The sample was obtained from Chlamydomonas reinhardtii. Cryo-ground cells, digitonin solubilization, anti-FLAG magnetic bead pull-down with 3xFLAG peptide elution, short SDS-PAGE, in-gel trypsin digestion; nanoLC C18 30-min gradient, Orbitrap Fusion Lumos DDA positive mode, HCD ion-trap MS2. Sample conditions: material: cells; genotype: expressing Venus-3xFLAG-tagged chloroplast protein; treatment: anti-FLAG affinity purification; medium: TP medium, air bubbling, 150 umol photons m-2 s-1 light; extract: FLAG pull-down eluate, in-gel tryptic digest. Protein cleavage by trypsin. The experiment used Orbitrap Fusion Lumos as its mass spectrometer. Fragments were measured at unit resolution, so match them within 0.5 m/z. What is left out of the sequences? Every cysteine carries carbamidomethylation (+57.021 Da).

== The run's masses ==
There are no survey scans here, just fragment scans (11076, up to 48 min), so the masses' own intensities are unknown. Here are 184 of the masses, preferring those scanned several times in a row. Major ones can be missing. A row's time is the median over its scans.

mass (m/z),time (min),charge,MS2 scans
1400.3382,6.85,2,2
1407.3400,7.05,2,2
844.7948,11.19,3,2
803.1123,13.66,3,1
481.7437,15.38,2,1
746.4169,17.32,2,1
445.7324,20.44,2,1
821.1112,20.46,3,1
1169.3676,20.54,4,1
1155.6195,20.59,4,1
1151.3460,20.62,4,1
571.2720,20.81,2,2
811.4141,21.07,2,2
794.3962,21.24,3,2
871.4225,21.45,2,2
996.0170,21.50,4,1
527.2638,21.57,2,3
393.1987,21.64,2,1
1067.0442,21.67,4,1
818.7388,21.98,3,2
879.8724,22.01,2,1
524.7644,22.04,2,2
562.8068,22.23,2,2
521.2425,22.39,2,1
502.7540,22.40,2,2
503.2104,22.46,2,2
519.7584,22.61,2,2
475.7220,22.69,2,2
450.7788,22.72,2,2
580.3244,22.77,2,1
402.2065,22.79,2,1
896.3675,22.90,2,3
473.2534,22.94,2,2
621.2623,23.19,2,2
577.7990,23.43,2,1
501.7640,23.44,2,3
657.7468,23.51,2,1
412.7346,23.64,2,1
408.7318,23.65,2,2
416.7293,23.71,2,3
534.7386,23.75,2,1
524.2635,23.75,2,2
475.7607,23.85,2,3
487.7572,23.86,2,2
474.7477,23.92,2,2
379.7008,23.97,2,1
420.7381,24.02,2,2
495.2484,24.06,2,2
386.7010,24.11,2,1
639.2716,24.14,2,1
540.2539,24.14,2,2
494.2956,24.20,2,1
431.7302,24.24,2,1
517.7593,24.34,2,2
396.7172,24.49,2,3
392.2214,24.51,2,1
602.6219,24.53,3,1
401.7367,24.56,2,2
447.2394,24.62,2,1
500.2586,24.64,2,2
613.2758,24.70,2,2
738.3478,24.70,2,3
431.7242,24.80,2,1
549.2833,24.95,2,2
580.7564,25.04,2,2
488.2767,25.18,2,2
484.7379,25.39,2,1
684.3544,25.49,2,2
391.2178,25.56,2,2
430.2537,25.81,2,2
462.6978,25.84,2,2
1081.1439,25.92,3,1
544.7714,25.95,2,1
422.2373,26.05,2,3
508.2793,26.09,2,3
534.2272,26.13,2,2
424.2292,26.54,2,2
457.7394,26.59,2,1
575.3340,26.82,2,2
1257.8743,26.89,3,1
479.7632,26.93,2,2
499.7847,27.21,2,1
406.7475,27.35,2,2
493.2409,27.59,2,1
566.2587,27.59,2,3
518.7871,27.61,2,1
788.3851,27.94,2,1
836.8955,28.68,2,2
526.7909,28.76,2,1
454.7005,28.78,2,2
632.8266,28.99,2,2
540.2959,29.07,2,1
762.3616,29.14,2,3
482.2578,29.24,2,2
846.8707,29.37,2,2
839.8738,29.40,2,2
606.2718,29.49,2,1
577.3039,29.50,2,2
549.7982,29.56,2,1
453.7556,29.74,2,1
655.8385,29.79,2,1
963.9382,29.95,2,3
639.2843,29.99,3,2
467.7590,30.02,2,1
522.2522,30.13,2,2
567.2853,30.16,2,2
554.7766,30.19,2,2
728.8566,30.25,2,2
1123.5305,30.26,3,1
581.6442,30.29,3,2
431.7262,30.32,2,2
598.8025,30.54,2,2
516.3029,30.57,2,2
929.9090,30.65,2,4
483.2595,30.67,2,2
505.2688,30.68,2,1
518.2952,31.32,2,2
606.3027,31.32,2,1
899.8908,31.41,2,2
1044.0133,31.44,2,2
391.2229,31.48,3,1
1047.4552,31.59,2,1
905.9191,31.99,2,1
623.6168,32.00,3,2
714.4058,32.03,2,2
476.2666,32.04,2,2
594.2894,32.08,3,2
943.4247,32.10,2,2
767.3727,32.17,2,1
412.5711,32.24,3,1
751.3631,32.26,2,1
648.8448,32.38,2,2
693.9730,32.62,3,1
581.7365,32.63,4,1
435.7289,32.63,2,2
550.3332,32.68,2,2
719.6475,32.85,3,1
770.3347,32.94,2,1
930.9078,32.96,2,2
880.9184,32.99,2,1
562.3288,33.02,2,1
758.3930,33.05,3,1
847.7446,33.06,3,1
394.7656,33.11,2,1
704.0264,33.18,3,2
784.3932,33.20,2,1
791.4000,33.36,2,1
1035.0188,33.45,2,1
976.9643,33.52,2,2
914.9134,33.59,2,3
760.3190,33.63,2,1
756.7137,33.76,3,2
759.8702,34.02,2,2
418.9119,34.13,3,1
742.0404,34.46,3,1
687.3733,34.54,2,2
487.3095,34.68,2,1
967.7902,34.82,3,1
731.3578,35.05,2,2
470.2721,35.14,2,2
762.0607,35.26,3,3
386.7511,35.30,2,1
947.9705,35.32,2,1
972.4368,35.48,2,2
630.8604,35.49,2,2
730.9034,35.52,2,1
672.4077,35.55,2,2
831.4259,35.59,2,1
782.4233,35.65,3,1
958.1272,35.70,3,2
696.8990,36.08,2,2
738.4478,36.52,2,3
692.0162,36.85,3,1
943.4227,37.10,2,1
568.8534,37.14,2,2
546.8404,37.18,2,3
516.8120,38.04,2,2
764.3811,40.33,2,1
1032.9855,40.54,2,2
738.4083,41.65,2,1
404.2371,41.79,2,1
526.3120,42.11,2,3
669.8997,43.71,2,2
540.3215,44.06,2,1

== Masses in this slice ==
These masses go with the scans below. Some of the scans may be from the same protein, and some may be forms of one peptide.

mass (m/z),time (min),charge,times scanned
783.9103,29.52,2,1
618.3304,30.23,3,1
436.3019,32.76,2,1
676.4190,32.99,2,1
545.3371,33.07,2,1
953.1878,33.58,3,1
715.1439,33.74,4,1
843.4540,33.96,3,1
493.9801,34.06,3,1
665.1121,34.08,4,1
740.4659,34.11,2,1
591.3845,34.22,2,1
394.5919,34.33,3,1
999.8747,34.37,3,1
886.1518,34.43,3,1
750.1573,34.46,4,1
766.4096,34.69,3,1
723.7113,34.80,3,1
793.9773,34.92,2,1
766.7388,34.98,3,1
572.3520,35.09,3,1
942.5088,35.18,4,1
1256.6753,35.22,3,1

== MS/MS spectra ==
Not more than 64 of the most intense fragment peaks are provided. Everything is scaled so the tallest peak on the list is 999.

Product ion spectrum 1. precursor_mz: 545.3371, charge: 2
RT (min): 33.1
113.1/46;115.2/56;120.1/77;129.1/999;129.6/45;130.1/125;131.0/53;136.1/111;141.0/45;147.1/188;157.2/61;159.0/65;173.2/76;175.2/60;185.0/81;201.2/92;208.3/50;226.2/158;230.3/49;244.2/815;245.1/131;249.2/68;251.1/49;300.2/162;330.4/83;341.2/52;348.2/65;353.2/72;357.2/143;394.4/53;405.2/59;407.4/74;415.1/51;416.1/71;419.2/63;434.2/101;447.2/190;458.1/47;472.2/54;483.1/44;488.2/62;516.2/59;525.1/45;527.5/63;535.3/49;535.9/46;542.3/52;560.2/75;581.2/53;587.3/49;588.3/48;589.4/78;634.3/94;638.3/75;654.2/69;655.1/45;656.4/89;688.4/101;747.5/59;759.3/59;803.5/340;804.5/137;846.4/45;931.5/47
Best hit: GTKFTVVLPK
Certainty: confident
Ions assigned: Imm-F (120.1); y1-H2O (129.1); b2-H2O (141.0); y1 (147.1); b2 (159.0); y2-H2O (226.2); y2 (244.2); y3 (357.2); b4-H2O (416.1); b4 (434.2); b5 (535.3); b6 (634.3); y6-H2O (638.3); y6 (656.4); y7 (803.5); y7 isotope (804.5); b8 (846.4); y8 (931.5)

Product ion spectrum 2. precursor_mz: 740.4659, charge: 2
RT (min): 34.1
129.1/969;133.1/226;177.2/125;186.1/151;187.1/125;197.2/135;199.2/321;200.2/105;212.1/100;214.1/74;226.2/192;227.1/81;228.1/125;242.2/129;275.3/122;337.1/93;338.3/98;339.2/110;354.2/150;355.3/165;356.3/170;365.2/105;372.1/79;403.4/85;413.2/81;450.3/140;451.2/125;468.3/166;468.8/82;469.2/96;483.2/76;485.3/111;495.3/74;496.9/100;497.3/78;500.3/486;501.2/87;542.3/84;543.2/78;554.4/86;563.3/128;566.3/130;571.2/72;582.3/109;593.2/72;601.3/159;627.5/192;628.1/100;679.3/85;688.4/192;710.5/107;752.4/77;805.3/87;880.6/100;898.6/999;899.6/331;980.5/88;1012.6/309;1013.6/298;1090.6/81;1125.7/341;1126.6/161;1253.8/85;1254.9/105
Best hit: IIKLNPLSTPQKK
Certainty: confident
Ions assigned: y1-H2O (129.1); a2 (199.2); b2 (227.1); y2 (275.3); b3-NH3 (338.3); b3 (355.3); y3 (403.4); b4-H2O or y8++ (450.3); b4 (468.3); y4-NH3 (483.2); y4 (500.3); y4 isotope (501.2); a5 (554.4); y10++ (563.3); b5 (582.3); y5 (601.3); y11++ (627.5); b6 (679.3); y6 (688.4); y8-H2O (880.6); y8 (898.6); y8 isotope (899.6); b9 (980.5); y9 (1012.6); y10 (1125.7); y10 isotope (1126.6); y11 (1253.8)

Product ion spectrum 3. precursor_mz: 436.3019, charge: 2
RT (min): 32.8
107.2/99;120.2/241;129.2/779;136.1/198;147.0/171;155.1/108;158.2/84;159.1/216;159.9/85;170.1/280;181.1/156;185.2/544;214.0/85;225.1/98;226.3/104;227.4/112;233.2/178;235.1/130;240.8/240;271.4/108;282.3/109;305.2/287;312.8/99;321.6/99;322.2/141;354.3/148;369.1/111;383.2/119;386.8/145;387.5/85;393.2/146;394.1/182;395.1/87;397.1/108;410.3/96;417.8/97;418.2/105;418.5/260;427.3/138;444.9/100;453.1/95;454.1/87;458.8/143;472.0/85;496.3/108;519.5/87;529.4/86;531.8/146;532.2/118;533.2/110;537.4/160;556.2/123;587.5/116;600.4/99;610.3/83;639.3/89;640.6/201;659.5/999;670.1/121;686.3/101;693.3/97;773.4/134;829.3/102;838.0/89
Best hit: VLKILASK
Certainty: confident
Ions assigned: y1-H2O (129.2); y1 (147.0); a2 (185.2); y3 (305.2); y4 (418.5); parent-H2O++ (427.3); y6 (659.5)

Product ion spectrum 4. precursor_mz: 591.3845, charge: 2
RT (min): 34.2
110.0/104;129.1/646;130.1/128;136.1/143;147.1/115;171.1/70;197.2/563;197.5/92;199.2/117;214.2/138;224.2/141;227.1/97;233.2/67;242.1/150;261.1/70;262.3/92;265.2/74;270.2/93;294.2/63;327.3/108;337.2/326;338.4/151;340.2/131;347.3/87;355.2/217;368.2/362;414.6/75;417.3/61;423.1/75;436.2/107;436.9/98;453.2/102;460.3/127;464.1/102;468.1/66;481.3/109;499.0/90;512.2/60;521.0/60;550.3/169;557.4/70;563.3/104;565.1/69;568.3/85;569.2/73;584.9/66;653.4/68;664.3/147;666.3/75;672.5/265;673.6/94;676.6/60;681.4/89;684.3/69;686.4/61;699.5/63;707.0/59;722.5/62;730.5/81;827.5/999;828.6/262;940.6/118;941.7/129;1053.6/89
Best hit: KLIPGNVISLK
Certainty: confident
Ions assigned: y1-H2O (129.1); y1 (147.1); a2 (214.2); b2-H2O (224.2); b2 (242.1); a3 (327.3); y6++ or b3-H2O (337.2); y3 (347.3); b3 (355.2); y4 (460.3); b7 (722.5); y7 (730.5); y8 (827.5); y8 isotope (828.6); y9 (940.6); y10 (1053.6)

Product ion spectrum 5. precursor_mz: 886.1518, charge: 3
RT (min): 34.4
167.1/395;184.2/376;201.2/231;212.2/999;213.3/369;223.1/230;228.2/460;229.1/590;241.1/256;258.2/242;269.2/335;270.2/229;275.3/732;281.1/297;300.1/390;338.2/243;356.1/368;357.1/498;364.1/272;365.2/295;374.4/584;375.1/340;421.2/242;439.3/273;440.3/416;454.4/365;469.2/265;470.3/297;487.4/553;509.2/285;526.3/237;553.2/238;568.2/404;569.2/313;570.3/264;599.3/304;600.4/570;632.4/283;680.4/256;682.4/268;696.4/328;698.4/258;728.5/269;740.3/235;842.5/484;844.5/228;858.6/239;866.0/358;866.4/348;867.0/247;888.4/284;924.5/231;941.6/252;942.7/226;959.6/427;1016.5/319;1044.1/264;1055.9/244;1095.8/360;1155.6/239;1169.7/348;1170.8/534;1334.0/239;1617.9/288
Best hit: LGPNSTGIADLGNNYNNVNKLIVKK
Certainty: confident
Ions assigned: y2-NH3 (258.2); y2 (275.3); b4-H2O (364.1); b4-NH3 or y6++ (365.2); y3 (374.4); b5 (469.2); y4-NH3 (470.3); y4 (487.4); b6-NH3 (553.2); y5 (600.4); y19+++ (696.4); y6 (728.5); b8 (740.3); y7 (842.5); b17++ (858.6); y15++ (866.0); y8-NH3 (924.5); y8 (941.6); y19++ (1044.1); y9 (1055.9); y10 (1169.7); y14 (1617.9)

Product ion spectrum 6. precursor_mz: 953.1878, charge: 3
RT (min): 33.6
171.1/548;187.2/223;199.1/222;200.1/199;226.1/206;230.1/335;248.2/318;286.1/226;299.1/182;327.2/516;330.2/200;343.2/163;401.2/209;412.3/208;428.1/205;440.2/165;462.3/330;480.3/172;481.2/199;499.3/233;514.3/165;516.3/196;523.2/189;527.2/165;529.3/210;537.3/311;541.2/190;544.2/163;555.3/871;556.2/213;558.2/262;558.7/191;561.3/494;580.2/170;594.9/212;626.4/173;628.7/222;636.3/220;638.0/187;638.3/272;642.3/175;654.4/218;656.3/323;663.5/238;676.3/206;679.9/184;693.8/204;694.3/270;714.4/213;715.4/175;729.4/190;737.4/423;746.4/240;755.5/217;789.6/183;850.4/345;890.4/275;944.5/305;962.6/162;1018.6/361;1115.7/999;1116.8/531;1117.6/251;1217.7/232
Best hit: VVTKTNATETNNLAALTPGATLDVTITK
Certainty: confident
Ions assigned: a2 (171.1); b2 (199.1); y2 (248.2); y3-H2O (343.2); y4 (462.3); b10++ (523.2); b5 (529.3); y5 (561.3); b11++ (580.2); b6-NH3 (626.4); y6 (676.3); b13++ (693.8); b7 (714.4); b14++ (729.4); y7 (789.6); y17++ (850.4); y8 (890.4); b9 (944.5); y10 (1018.6); y11 (1115.7); y11 isotope (1116.8)

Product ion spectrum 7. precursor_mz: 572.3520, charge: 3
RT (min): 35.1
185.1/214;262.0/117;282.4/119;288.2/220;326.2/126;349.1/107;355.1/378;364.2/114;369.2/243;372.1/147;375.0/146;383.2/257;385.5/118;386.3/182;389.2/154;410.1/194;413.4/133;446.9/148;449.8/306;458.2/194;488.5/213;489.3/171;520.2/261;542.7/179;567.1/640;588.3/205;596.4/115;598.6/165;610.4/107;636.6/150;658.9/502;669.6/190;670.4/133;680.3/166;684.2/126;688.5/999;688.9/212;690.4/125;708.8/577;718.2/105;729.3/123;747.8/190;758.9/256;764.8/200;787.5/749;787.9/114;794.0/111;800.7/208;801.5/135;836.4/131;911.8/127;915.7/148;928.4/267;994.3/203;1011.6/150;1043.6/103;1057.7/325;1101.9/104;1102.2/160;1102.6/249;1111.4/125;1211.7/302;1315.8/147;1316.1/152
Best hit: KSAITIGEKVTVLVTR
Certainty: confident
Ions assigned: y9+++ (349.1); b4-NH3 (383.2); y4 (488.5); b6-H2O (596.4); y12++ (658.9); y6 (688.5); y7 (787.5); y15++ (794.0); y8 (915.7); b9 (928.4); y10 (1101.9); y12 (1315.8)

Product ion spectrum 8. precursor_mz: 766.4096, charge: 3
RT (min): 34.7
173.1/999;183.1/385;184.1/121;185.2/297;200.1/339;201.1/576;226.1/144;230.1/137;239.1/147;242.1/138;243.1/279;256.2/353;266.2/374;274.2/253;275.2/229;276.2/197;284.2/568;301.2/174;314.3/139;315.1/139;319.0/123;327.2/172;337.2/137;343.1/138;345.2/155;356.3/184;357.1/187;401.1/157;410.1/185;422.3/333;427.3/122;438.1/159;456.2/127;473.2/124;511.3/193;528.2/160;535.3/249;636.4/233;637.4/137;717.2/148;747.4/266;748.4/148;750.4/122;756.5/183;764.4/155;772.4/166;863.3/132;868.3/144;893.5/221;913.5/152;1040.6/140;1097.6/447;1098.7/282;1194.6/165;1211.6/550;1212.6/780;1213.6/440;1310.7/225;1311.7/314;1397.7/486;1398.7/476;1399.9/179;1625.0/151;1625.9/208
Best hit: VTTATAQNLSVNGFEQTLFKK
Certainty: confident
Ions assigned: a2 (173.1); b2-H2O (183.1); b2 (201.1); a3 (274.2); y2 (275.2); b3-H2O (284.2); b7++ (337.2); a4 (345.2); y3 (422.3); b5-H2O (456.2); y4 (535.3); y5 (636.4); y6 (764.4); y7 (893.5); y8 (1040.6); y9 (1097.6); y9 isotope (1098.7); y10-NH3 (1194.6); y10 (1211.6); y11 (1310.7); y12 (1397.7); y12 isotope (1398.7); y14 (1625.0)

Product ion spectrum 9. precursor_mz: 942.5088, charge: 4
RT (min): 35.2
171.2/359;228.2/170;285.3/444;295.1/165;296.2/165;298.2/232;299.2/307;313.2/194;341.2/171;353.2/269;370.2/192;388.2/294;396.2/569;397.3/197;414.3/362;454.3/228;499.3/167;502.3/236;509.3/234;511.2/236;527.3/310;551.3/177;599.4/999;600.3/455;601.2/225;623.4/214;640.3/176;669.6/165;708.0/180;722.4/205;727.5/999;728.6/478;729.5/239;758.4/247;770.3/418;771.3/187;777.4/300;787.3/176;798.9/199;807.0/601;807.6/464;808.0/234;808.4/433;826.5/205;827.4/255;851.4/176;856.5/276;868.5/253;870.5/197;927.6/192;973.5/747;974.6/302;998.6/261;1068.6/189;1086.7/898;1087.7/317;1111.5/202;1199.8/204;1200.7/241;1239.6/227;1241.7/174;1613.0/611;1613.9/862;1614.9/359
Best hit: GAVGLDTRINNQN[Deamidated]GSAGNLTTVPTNTILFVKPNLGAK
Certainty: tentative
Runners-up: GAVGLDTRINNQNGSAGN[Deamidated]LTTVPTNTILFVKPNLGAK - doubtful; GAVGLDTRINNQNGSAGNLTTVPTNTILFVKPNLGAK at M+1 - doubtful
Ions assigned (first sequence): b3 (228.2); b4 (285.3); y4-H2O or a5 (370.2); y4 (388.2); b10++ (499.3); y5 (502.3); y6 (599.4); y6 isotope (600.3); y13++ (708.0); y7 (727.5); y7 isotope (728.6); y14++ (758.4); b8 (770.3); b8 isotope (771.3); y15++ (807.0); y8 (826.5); y16++ (856.5); b19++ (927.6); y9 (973.5); y9 isotope (974.6); y10-H2O (1068.6); y10 (1086.7); y10 isotope (1087.7); b11 (1111.5); y11 (1199.8); b12 (1239.6); y15 (1613.0)

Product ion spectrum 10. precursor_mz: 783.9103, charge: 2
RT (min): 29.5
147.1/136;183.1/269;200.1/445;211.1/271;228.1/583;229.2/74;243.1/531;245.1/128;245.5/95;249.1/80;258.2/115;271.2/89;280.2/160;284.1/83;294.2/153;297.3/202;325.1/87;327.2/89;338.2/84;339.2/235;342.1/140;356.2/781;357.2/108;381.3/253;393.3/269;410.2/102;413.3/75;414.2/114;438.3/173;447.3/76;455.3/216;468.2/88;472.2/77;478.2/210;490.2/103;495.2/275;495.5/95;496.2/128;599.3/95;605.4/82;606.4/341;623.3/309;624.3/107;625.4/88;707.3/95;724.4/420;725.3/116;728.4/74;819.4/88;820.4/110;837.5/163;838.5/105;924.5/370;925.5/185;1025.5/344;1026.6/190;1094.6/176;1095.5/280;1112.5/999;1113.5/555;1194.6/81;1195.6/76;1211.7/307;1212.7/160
Best hit: LNQVSTSLTQNSFK
Certainty: confident
Ions assigned: y1 (147.1); a2 (200.1); b2-NH3 (211.1); b2 (228.1); y2 (294.2); b3-H2O (338.2); b3-NH3 (339.2); b3 (356.2); b3 isotope (357.2); y3 (381.3); b4-NH3 (438.3); b4 (455.3); y4 (495.2); y5-H2O (605.4); y11++ (606.4); y5 (623.3); y5 isotope (624.3); y6 (724.4); y6 isotope (725.3); y7-NH3 (820.4); y7 (837.5); y7 isotope (838.5); y8 (924.5); y8 isotope (925.5); y9 (1025.5); y9 isotope (1026.6); y10-H2O (1094.6); y10-NH3 (1095.5); y10 (1112.5); y10 isotope (1113.5); y11-NH3 (1194.6); y11-NH3 isotope (1195.6); y11 (1211.7); y11 isotope (1212.7)

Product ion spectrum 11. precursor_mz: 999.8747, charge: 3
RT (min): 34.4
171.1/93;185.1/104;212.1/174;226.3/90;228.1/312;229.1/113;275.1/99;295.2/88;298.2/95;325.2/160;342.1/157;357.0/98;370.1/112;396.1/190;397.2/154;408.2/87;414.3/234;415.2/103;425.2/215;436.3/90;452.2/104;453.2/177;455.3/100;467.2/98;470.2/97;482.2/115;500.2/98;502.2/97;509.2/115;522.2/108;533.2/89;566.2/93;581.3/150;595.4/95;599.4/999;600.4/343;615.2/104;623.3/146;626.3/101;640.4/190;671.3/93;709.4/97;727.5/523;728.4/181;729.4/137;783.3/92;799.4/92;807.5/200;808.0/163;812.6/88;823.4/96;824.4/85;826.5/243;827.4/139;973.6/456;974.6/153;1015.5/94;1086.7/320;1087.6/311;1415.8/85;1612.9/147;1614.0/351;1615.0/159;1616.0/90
Best hit: INNQNGSAGNLTTVPTN[Deamidated]TILFVKPNLGAK
Certainty: fairly confident
Ions assigned: b2 (228.1); y3 (275.1); b3 (342.1); b4-H2O (452.2); b4-NH3 (453.2); b4 (470.2); y5 (502.2); b5-H2O (566.2); y6-H2O (581.3); y6 (599.4); y6 isotope (600.4); b6-H2O (623.3); y7 (727.5); b8 (799.4); y15++ (807.5); y8 (826.5); y8 isotope (827.4); y9 (973.6); y9 isotope (974.6); y10 (1086.7); y13 (1415.8); y15 (1614.0); y15 isotope (1615.0)

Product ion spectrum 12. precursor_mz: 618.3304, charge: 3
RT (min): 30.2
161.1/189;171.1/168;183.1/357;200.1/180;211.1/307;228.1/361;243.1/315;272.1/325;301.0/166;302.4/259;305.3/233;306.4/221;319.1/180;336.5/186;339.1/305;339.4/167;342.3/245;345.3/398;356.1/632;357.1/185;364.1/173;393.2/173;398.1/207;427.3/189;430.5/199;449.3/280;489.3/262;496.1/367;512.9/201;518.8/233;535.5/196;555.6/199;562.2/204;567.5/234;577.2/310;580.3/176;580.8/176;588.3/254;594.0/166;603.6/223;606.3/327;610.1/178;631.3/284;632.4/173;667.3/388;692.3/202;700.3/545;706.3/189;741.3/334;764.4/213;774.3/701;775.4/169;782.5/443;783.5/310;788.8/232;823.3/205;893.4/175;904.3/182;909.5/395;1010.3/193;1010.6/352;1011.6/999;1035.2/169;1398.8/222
Against scan 10, this peptide measures about 286.16 Da heavier. Shared peaks include that scan's b2 and b3. Shifted by that mass: scan 10's y2 to 580.3 (y5 here), y3 to 667.3 (y6 here), y5 to 909.5 (y8 here), y6 to 1010.6 (y9 here), y10 to 1398.8 (y13 here).
Best hit: LNQVSTSLTQNSFKGTK
Certainty: confident
Ions assigned: a2 (200.1); b2-NH3 (211.1); b2 (228.1); y3 (305.3); b3-NH3 (339.1); b3 (356.1); b3 isotope (357.1); y5 (580.3); y16+++ (580.8); b11++ (594.0); y11++ (606.3); y6 (667.3); y13++ (700.3); y7-NH3 (764.4); y8 (909.5); y9 (1010.6); y13 (1398.8)

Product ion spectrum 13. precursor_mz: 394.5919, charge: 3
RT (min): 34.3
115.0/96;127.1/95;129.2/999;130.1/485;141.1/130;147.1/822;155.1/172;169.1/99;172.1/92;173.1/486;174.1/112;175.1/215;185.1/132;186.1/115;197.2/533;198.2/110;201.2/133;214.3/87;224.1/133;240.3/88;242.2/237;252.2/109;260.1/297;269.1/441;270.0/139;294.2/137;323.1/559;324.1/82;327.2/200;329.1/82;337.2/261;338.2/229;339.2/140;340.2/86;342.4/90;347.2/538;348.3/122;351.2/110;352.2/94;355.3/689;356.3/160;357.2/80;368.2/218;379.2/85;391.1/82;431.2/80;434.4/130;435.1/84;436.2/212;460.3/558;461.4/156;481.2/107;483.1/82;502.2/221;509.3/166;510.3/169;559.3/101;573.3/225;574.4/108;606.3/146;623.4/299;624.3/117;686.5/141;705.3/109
Same neutral mass as scan 4, in a different charge state and at about the same time. The peaks in common include that scan's b2, b3, y1, y3 and y4.
Best hit: KLIPGNVISLK
Certainty: confident
Ions assigned: y1-H2O (129.2); y1 (147.1); b2-H2O (224.1); b2 (242.2); y2 (260.1); y6++ or b3-H2O (337.2); y3 (347.2); b3 (355.3); b3 isotope (356.3); y4 (460.3); y4 isotope (461.4); b5 (509.3); y5 (559.3); b6 (623.4); b6 isotope (624.3)

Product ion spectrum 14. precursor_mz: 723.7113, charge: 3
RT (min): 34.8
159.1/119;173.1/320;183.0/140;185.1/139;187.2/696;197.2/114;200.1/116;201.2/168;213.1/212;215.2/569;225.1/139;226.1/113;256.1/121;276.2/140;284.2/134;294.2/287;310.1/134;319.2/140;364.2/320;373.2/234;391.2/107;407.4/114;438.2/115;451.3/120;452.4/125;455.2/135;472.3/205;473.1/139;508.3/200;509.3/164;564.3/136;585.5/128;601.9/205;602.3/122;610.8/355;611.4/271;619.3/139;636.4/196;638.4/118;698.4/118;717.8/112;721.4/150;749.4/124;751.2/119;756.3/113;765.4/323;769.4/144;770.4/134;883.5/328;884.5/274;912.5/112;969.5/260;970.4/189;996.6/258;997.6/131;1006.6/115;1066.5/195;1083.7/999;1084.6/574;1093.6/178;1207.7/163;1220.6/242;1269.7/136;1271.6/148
Compared with scan 8, the neutral mass is about 128.09 Da lighter. Recurring here: that scan's b2. Moved by the same mass: that scan's y3 to 294.2 (y2 here), y4 to 407.4 (y3 here), y5 to 508.3 (y4 here), y6 to 636.4 (y5 here), y7 to 765.4 (y6 here).
Best hit: VTTATAQNLSVNGFEQTLFK
Certainty: confident
Ions assigned: a2 (173.1); b4++ (187.2); b2 (201.2); y2-H2O (276.2); b3-H2O (284.2); y2 (294.2); b4 (373.2); y3 (407.4); y4 (508.3); y5 (636.4); parent-H2O+++ (717.8); y6 (765.4); b8-H2O (769.4); b9-NH3 (883.5); y7 (912.5); y8 (969.5); y8 isotope (970.4); y9-NH3 (1066.5); y9 (1083.7); y9 isotope (1084.6); y11 (1269.7)

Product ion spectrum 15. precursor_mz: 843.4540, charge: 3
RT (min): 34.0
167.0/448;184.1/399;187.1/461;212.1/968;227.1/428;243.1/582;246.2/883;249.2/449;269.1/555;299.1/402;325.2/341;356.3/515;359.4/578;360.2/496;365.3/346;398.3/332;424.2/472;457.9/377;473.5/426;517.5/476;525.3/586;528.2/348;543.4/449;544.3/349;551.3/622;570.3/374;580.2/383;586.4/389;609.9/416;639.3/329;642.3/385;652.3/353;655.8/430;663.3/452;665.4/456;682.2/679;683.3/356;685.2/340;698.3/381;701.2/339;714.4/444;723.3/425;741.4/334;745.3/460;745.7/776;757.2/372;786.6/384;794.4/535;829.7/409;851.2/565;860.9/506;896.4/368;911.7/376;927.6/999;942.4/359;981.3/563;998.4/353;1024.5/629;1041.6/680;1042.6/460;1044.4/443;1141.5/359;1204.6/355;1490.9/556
Compared with scan 5, this peptide measures about 128.09 Da lighter. Shifted by that mass: that scan's y3 to 246.2 (y2 here), y4 to 359.4 (y3 here), y7 to 714.4 (y6 here), y9 to 927.6 (y8 here), y10 to 1041.6 (y9 here).
Best hit: LGPNSTGIADLGNNYNNVNKLIVK
Certainty: fairly confident
Ions assigned: y2 (246.2); y3 (359.4); b6 (570.3); b14++ (663.3); y6 (714.4); y13++ (745.7); y8 (927.6); y9 (1041.6); y9 isotope (1042.6); y10 (1204.6)

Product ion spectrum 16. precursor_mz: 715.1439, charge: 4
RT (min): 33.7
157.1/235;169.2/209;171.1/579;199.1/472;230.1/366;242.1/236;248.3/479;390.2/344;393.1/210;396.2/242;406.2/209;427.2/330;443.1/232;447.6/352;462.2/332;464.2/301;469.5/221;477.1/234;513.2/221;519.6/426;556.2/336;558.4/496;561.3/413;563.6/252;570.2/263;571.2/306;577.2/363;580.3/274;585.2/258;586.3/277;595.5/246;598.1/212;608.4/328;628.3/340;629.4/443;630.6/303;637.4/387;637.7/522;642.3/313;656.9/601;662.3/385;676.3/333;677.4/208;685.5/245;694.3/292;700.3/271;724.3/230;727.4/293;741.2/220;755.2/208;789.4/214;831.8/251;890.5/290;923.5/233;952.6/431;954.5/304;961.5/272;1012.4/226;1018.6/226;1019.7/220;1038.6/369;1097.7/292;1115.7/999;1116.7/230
Same neutral mass as scan 6, at another charge and at about the same time. Shared peaks include scan 6's y2, y4, y5, y6, y7, y8, y10 and y11.
Best hit: VVTKTNATETNNLAALTPGATLDVTITK
Certainty: confident
Ions assigned: a2 (171.1); b2 (199.1); y2 (248.3); y4 (462.2); y11++ (558.4); y5 (561.3); b11++ (580.3); b12++ (637.4); y6 (676.3); y7 (789.4); y8 (890.5); y9 (961.5); y10 (1018.6); y11 (1115.7); y11 isotope (1116.7)

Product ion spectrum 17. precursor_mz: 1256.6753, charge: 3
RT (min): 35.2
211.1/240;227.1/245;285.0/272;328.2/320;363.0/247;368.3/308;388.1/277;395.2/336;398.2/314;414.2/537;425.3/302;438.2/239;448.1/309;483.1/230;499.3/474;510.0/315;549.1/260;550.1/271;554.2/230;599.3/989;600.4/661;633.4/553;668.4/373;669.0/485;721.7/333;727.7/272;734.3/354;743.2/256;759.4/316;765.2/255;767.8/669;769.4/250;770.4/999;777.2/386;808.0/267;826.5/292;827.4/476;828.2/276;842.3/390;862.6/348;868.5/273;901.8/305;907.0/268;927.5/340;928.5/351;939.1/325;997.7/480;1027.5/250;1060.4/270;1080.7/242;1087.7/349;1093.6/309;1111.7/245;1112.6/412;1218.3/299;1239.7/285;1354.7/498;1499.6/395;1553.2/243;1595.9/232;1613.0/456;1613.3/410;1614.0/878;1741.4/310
Best hit: GAVGLDTRINNQN[Deamidated]GSAGNLTTVPTNTILFVKPNLGAK at M+1
Certainty: leaning
Runners-up: GAVGLDTRINN[Deamidated]QNGSAGNLTTVPTNTILFVKPNLGAK at M+1 - doubtful
Ions assigned (first sequence): b3-NH3 (211.1); y4 (388.1); b5 (398.2); b10++ (499.3); y6 (599.3); b8 (770.4); y8 (826.5); y17++ (907.0); b19++ (927.5); b11-H2O (1093.6); b11 (1111.7); b12 (1239.7); b13 (1354.7); y29++ (1499.6); y15-NH3 (1595.9); y15 (1613.0)

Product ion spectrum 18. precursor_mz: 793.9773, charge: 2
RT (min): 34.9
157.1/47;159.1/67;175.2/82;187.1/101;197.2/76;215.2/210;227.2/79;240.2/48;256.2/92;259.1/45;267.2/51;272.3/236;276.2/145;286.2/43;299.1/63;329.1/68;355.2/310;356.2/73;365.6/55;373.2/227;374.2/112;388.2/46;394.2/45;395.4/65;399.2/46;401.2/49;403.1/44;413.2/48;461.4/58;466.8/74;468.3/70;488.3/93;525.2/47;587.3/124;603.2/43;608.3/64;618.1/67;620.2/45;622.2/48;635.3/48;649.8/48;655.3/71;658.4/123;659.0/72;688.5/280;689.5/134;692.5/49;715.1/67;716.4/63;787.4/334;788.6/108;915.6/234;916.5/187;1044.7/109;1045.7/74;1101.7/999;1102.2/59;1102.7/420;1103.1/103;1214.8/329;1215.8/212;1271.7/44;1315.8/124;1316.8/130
Against scan 7, this peptide measures about 128.09 Da lighter. Shared peaks include that scan's y4, y6, y7, y8, y10, y12 and y12++.
Best hit: SAITIGEKVTVLVTR
Certainty: confident
Ions assigned: y1-H2O (157.1); b2 (159.1); y1 (175.2); y2-NH3 (259.1); b3 (272.3); y2 (276.2); b4-H2O (355.2); b4 (373.2); y7++ (394.2); b5-H2O (468.3); y4 (488.3); b6-H2O (525.2); y5 (587.3); b7-NH3 (655.3); y12++ (658.4); y6 (688.5); y6 isotope (689.5); y13++ (715.1); y7 (787.4); y7 isotope (788.6); y8 (915.6); y9 (1044.7); y9 isotope (1045.7); y10 (1101.7); y11 (1214.8); y11 isotope (1215.8); y12 (1315.8)

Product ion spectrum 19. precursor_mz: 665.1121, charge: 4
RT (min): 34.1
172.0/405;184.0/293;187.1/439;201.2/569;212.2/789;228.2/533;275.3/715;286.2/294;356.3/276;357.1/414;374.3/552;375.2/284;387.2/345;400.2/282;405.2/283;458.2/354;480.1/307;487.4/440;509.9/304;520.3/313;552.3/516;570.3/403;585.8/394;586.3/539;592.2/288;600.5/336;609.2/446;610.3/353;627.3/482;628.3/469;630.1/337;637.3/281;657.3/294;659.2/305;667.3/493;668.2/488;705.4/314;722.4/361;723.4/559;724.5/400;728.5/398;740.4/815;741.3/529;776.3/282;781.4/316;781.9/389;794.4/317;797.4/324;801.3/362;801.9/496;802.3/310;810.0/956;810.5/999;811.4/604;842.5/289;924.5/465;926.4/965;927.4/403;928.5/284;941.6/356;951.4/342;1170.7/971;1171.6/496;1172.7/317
Relative to scan 5, the neutral mass is about 0.99 Da heavier. Shared peaks include that scan's b8, y2, y3, y4, y5, y6, y7 and y8.
Best hit: LGPNSTGIADLGNNYNN[Deamidated]VNKLIVKK
Certainty: tentative
Runners-up: LGPNSTGIADLGNNYN[Deamidated]NVNKLIVKK - doubtful; LGPNSTGIADLGNNYNNVN[Deamidated]KLIVKK - doubtful
Ions assigned (first sequence): y2 (275.3); y3-H2O (356.3); y3 (374.3); y4 (487.4); b6-H2O (552.3); b6 (570.3); y5 (600.5); b7 (627.3); b8-H2O (722.4); y6 (728.5); b8 (740.4); y13++ (781.9); b16++ (801.3); y14++ (810.0); y7 (842.5); b10 (926.4); b10 isotope (927.4); y8 (941.6); y10 (1170.7); y10 isotope (1171.6)

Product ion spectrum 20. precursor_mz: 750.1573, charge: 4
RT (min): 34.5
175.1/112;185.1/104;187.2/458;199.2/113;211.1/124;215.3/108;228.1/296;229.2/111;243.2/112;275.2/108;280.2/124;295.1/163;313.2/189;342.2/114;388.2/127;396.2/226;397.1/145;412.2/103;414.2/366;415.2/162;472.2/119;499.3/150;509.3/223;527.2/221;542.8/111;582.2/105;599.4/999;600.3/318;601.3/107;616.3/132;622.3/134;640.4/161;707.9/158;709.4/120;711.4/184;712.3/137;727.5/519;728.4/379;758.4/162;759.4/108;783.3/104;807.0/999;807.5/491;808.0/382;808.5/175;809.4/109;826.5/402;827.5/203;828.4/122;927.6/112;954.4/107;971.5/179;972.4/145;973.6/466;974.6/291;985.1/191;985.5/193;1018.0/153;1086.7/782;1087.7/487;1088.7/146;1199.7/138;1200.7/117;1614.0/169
Same neutral mass as scan 11, in a different charge state and at about the same time. A modification may sit on another residue here, which would move the fragments between the two sites. Recurring here: scan 11's b3, y3, y6, y7, y8, y9, y10 and y15++.
Best hit: INNQN[Deamidated]GSAGNLTTVPTNTILFVKPNLGAK
Certainty: leaning
Ions assigned: b2-NH3 (211.1); b2 (228.1); y3 (275.2); b3 (342.2); y4 (388.2); b11++ (542.8); y6 (599.4); y6 isotope (600.3); y13++ (707.9); y7-H2O (709.4); b7-H2O (711.4); y7 (727.5); y14++ (758.4); b8-NH3 or b16-H2O++ (783.3); y15++ (807.0); y8 (826.5); y8 isotope (827.5); b10-NH3 (954.4); b10 (971.5); y9 (973.6); y9 isotope (974.6); y10 (1086.7); y10 isotope (1087.7); y11 (1199.7); y11 isotope (1200.7)

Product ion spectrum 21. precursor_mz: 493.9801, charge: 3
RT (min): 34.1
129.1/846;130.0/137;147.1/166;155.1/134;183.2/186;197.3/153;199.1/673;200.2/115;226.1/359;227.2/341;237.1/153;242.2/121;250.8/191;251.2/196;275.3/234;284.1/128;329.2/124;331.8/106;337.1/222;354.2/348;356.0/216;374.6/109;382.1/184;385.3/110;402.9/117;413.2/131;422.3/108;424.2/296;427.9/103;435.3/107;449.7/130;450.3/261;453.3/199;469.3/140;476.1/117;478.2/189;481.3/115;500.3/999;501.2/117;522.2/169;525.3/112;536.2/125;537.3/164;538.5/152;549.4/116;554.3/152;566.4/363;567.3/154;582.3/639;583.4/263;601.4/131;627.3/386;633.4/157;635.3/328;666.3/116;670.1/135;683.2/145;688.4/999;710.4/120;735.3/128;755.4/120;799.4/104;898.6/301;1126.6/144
The same neutral mass as scan 2, at another charge and at about the same time. The peaks in common include that scan's b5, y2, y4, y5, y6, y8 and y11++.
Best hit: IIKLNPLSTPQKK
Certainty: confident
Ions assigned: y1-H2O (129.1); y1 (147.1); a2 (199.1); y4++ (250.8); y2 (275.3); y3-H2O (385.3); y8++ (449.7); y4 (500.3); y4 isotope (501.2); b5 (582.3); y5 (601.4); y11++ (627.3); y6 (688.4); y8 (898.6)

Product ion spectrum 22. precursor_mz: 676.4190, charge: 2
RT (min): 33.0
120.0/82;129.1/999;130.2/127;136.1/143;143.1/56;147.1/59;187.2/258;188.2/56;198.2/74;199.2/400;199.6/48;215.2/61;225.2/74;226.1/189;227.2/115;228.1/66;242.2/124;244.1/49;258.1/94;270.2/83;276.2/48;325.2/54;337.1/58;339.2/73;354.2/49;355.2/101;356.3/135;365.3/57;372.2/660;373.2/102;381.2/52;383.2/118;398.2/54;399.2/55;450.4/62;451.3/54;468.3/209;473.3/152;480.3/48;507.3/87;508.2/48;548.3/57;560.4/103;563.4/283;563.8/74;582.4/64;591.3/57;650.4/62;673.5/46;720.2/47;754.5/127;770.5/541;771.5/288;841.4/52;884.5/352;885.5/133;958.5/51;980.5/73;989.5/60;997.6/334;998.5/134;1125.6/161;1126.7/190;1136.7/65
Compared with scan 2, this peptide measures about 128.09 Da lighter. Shared peaks include that scan's b2, b4 and b5. Moved by the same mass: that scan's y2 to 147.1 (y1 here), y4 to 372.2 (y3 here), y5 to 473.3 (y4 here), y6 to 560.4 (y5 here), y8 to 770.5 (y7 here).
Best hit: IIKLNPLSTPQK
Certainty: confident
Ions assigned: y1-H2O (129.1); y1 (147.1); a2 (199.2); b2 (227.2); y2-NH3 (258.1); y3-H2O (354.2); b3 or y3-NH3 (355.2); y3 (372.2); y3 isotope (373.2); b4-H2O (450.4); b4 (468.3); y4 (473.3); y5 (560.4); y10++ (563.4); b5 (582.4); y6 (673.5); y7 (770.5); y7 isotope (771.5); y8 (884.5); y8 isotope (885.5); y9 (997.6); y9 isotope (998.5); y10 (1125.6)

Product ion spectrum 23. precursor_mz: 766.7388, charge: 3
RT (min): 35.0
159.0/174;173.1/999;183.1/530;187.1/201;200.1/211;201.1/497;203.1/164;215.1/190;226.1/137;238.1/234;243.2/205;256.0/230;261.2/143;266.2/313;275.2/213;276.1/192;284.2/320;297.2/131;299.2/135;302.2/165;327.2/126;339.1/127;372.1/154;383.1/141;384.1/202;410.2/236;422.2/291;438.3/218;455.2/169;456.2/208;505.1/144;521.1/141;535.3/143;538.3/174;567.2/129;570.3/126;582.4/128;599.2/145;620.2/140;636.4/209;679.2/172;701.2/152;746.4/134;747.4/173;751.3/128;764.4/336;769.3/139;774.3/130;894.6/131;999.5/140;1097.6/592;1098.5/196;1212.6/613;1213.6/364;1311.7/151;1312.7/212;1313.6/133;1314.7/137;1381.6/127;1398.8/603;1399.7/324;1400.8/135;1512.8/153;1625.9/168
Against scan 8, the neutral mass is about 0.99 Da heavier. Recurring here: that scan's b2, y2, y3, y4, y5, y6 and y9.
Best hit: VTTATAQNLSVN[Deamidated]GFEQTLFKK
Certainty: fairly confident
Ions assigned: a2 (173.1); b2-H2O (183.1); b4++ (187.1); b2 (201.1); y2 (275.2); b3-H2O (284.2); b3 (302.2); y3 (422.2); b5-H2O (456.2); y8++ (521.1); y4 (535.3); y5 (636.4); y6-H2O (746.4); y6-NH3 or y13-H2O++ (747.4); y6 (764.4); b8-H2O (769.3); y18++ (999.5); y9 (1097.6); y9 isotope (1098.5); y10 (1212.6); y10 isotope (1213.6); y11 (1311.7); y12 (1398.8); y12 isotope (1399.7); y14 (1625.9)

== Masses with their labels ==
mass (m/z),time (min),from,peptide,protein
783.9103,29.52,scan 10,LNQVSTSLTQNSFK,rps2
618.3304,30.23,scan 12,LNQVSTSLTQNSFKGTK,rps2
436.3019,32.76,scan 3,VLKILASK,rps2
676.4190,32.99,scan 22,IIKLNPLSTPQK,rps2
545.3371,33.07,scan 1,GTKFTVVLPK,rps2
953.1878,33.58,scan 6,VVTKTNATETNNLAALTPGATLDVTITK,rps2
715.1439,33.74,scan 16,VVTKTNATETNNLAALTPGATLDVTITK,rps2
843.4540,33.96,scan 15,LGPNSTGIADLGNNYNNVNKLIVK,rps2
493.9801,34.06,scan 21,IIKLNPLSTPQKK,rps2
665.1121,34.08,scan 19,LGPNSTGIADLGNNYNN[Deamidated]VNKLIVKK (site uncertain),rps2
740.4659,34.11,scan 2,IIKLNPLSTPQKK,rps2
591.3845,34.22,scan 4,KLIPGNVISLK,rps2
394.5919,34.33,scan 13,KLIPGNVISLK,rps2
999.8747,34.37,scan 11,INNQNGSAGNLTTVPTN[Deamidated]TILFVKPNLGAK,rps2
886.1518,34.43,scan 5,LGPNSTGIADLGNNYNNVNKLIVKK,rps2
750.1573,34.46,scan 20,INNQN[Deamidated]GSAGNLTTVPTNTILFVKPNLGAK (uncertain),"rps2, if the peptide is right"
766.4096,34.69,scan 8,VTTATAQNLSVNGFEQTLFKK,rps2
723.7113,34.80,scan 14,VTTATAQNLSVNGFEQTLFK,rps2
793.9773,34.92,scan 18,SAITIGEKVTVLVTR,rps2
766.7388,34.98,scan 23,VTTATAQNLSVN[Deamidated]GFEQTLFKK,rps2
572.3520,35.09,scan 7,KSAITIGEKVTVLVTR,rps2
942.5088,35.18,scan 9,GAVGLDTRINNQN[Deamidated]GSAGNLTTVPTNTILFVKPNLGAK (uncertain),"rps2, if the peptide is right"
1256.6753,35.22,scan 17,GAVGLDTRINNQN[Deamidated]GSAGNLTTVPTNTILFVKPNLGAK at M+1 (uncertain),rps2

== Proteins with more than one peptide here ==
- Scans 1, 2, 3, 4, 5, 6, 7, 8, 10, 11, 12, 13, 14, 15, 16, 17, 18, 19, 21, 22 and 23: 16 peptides of Small ribosomal subunit protein uS2c (rps2, A0A218N8X3). These scans cover residues 28-38, 73-80, 90-157, 174-197, 210-267 and 296-308 of its 910 residues. Scans 9 and 20 may belong here too.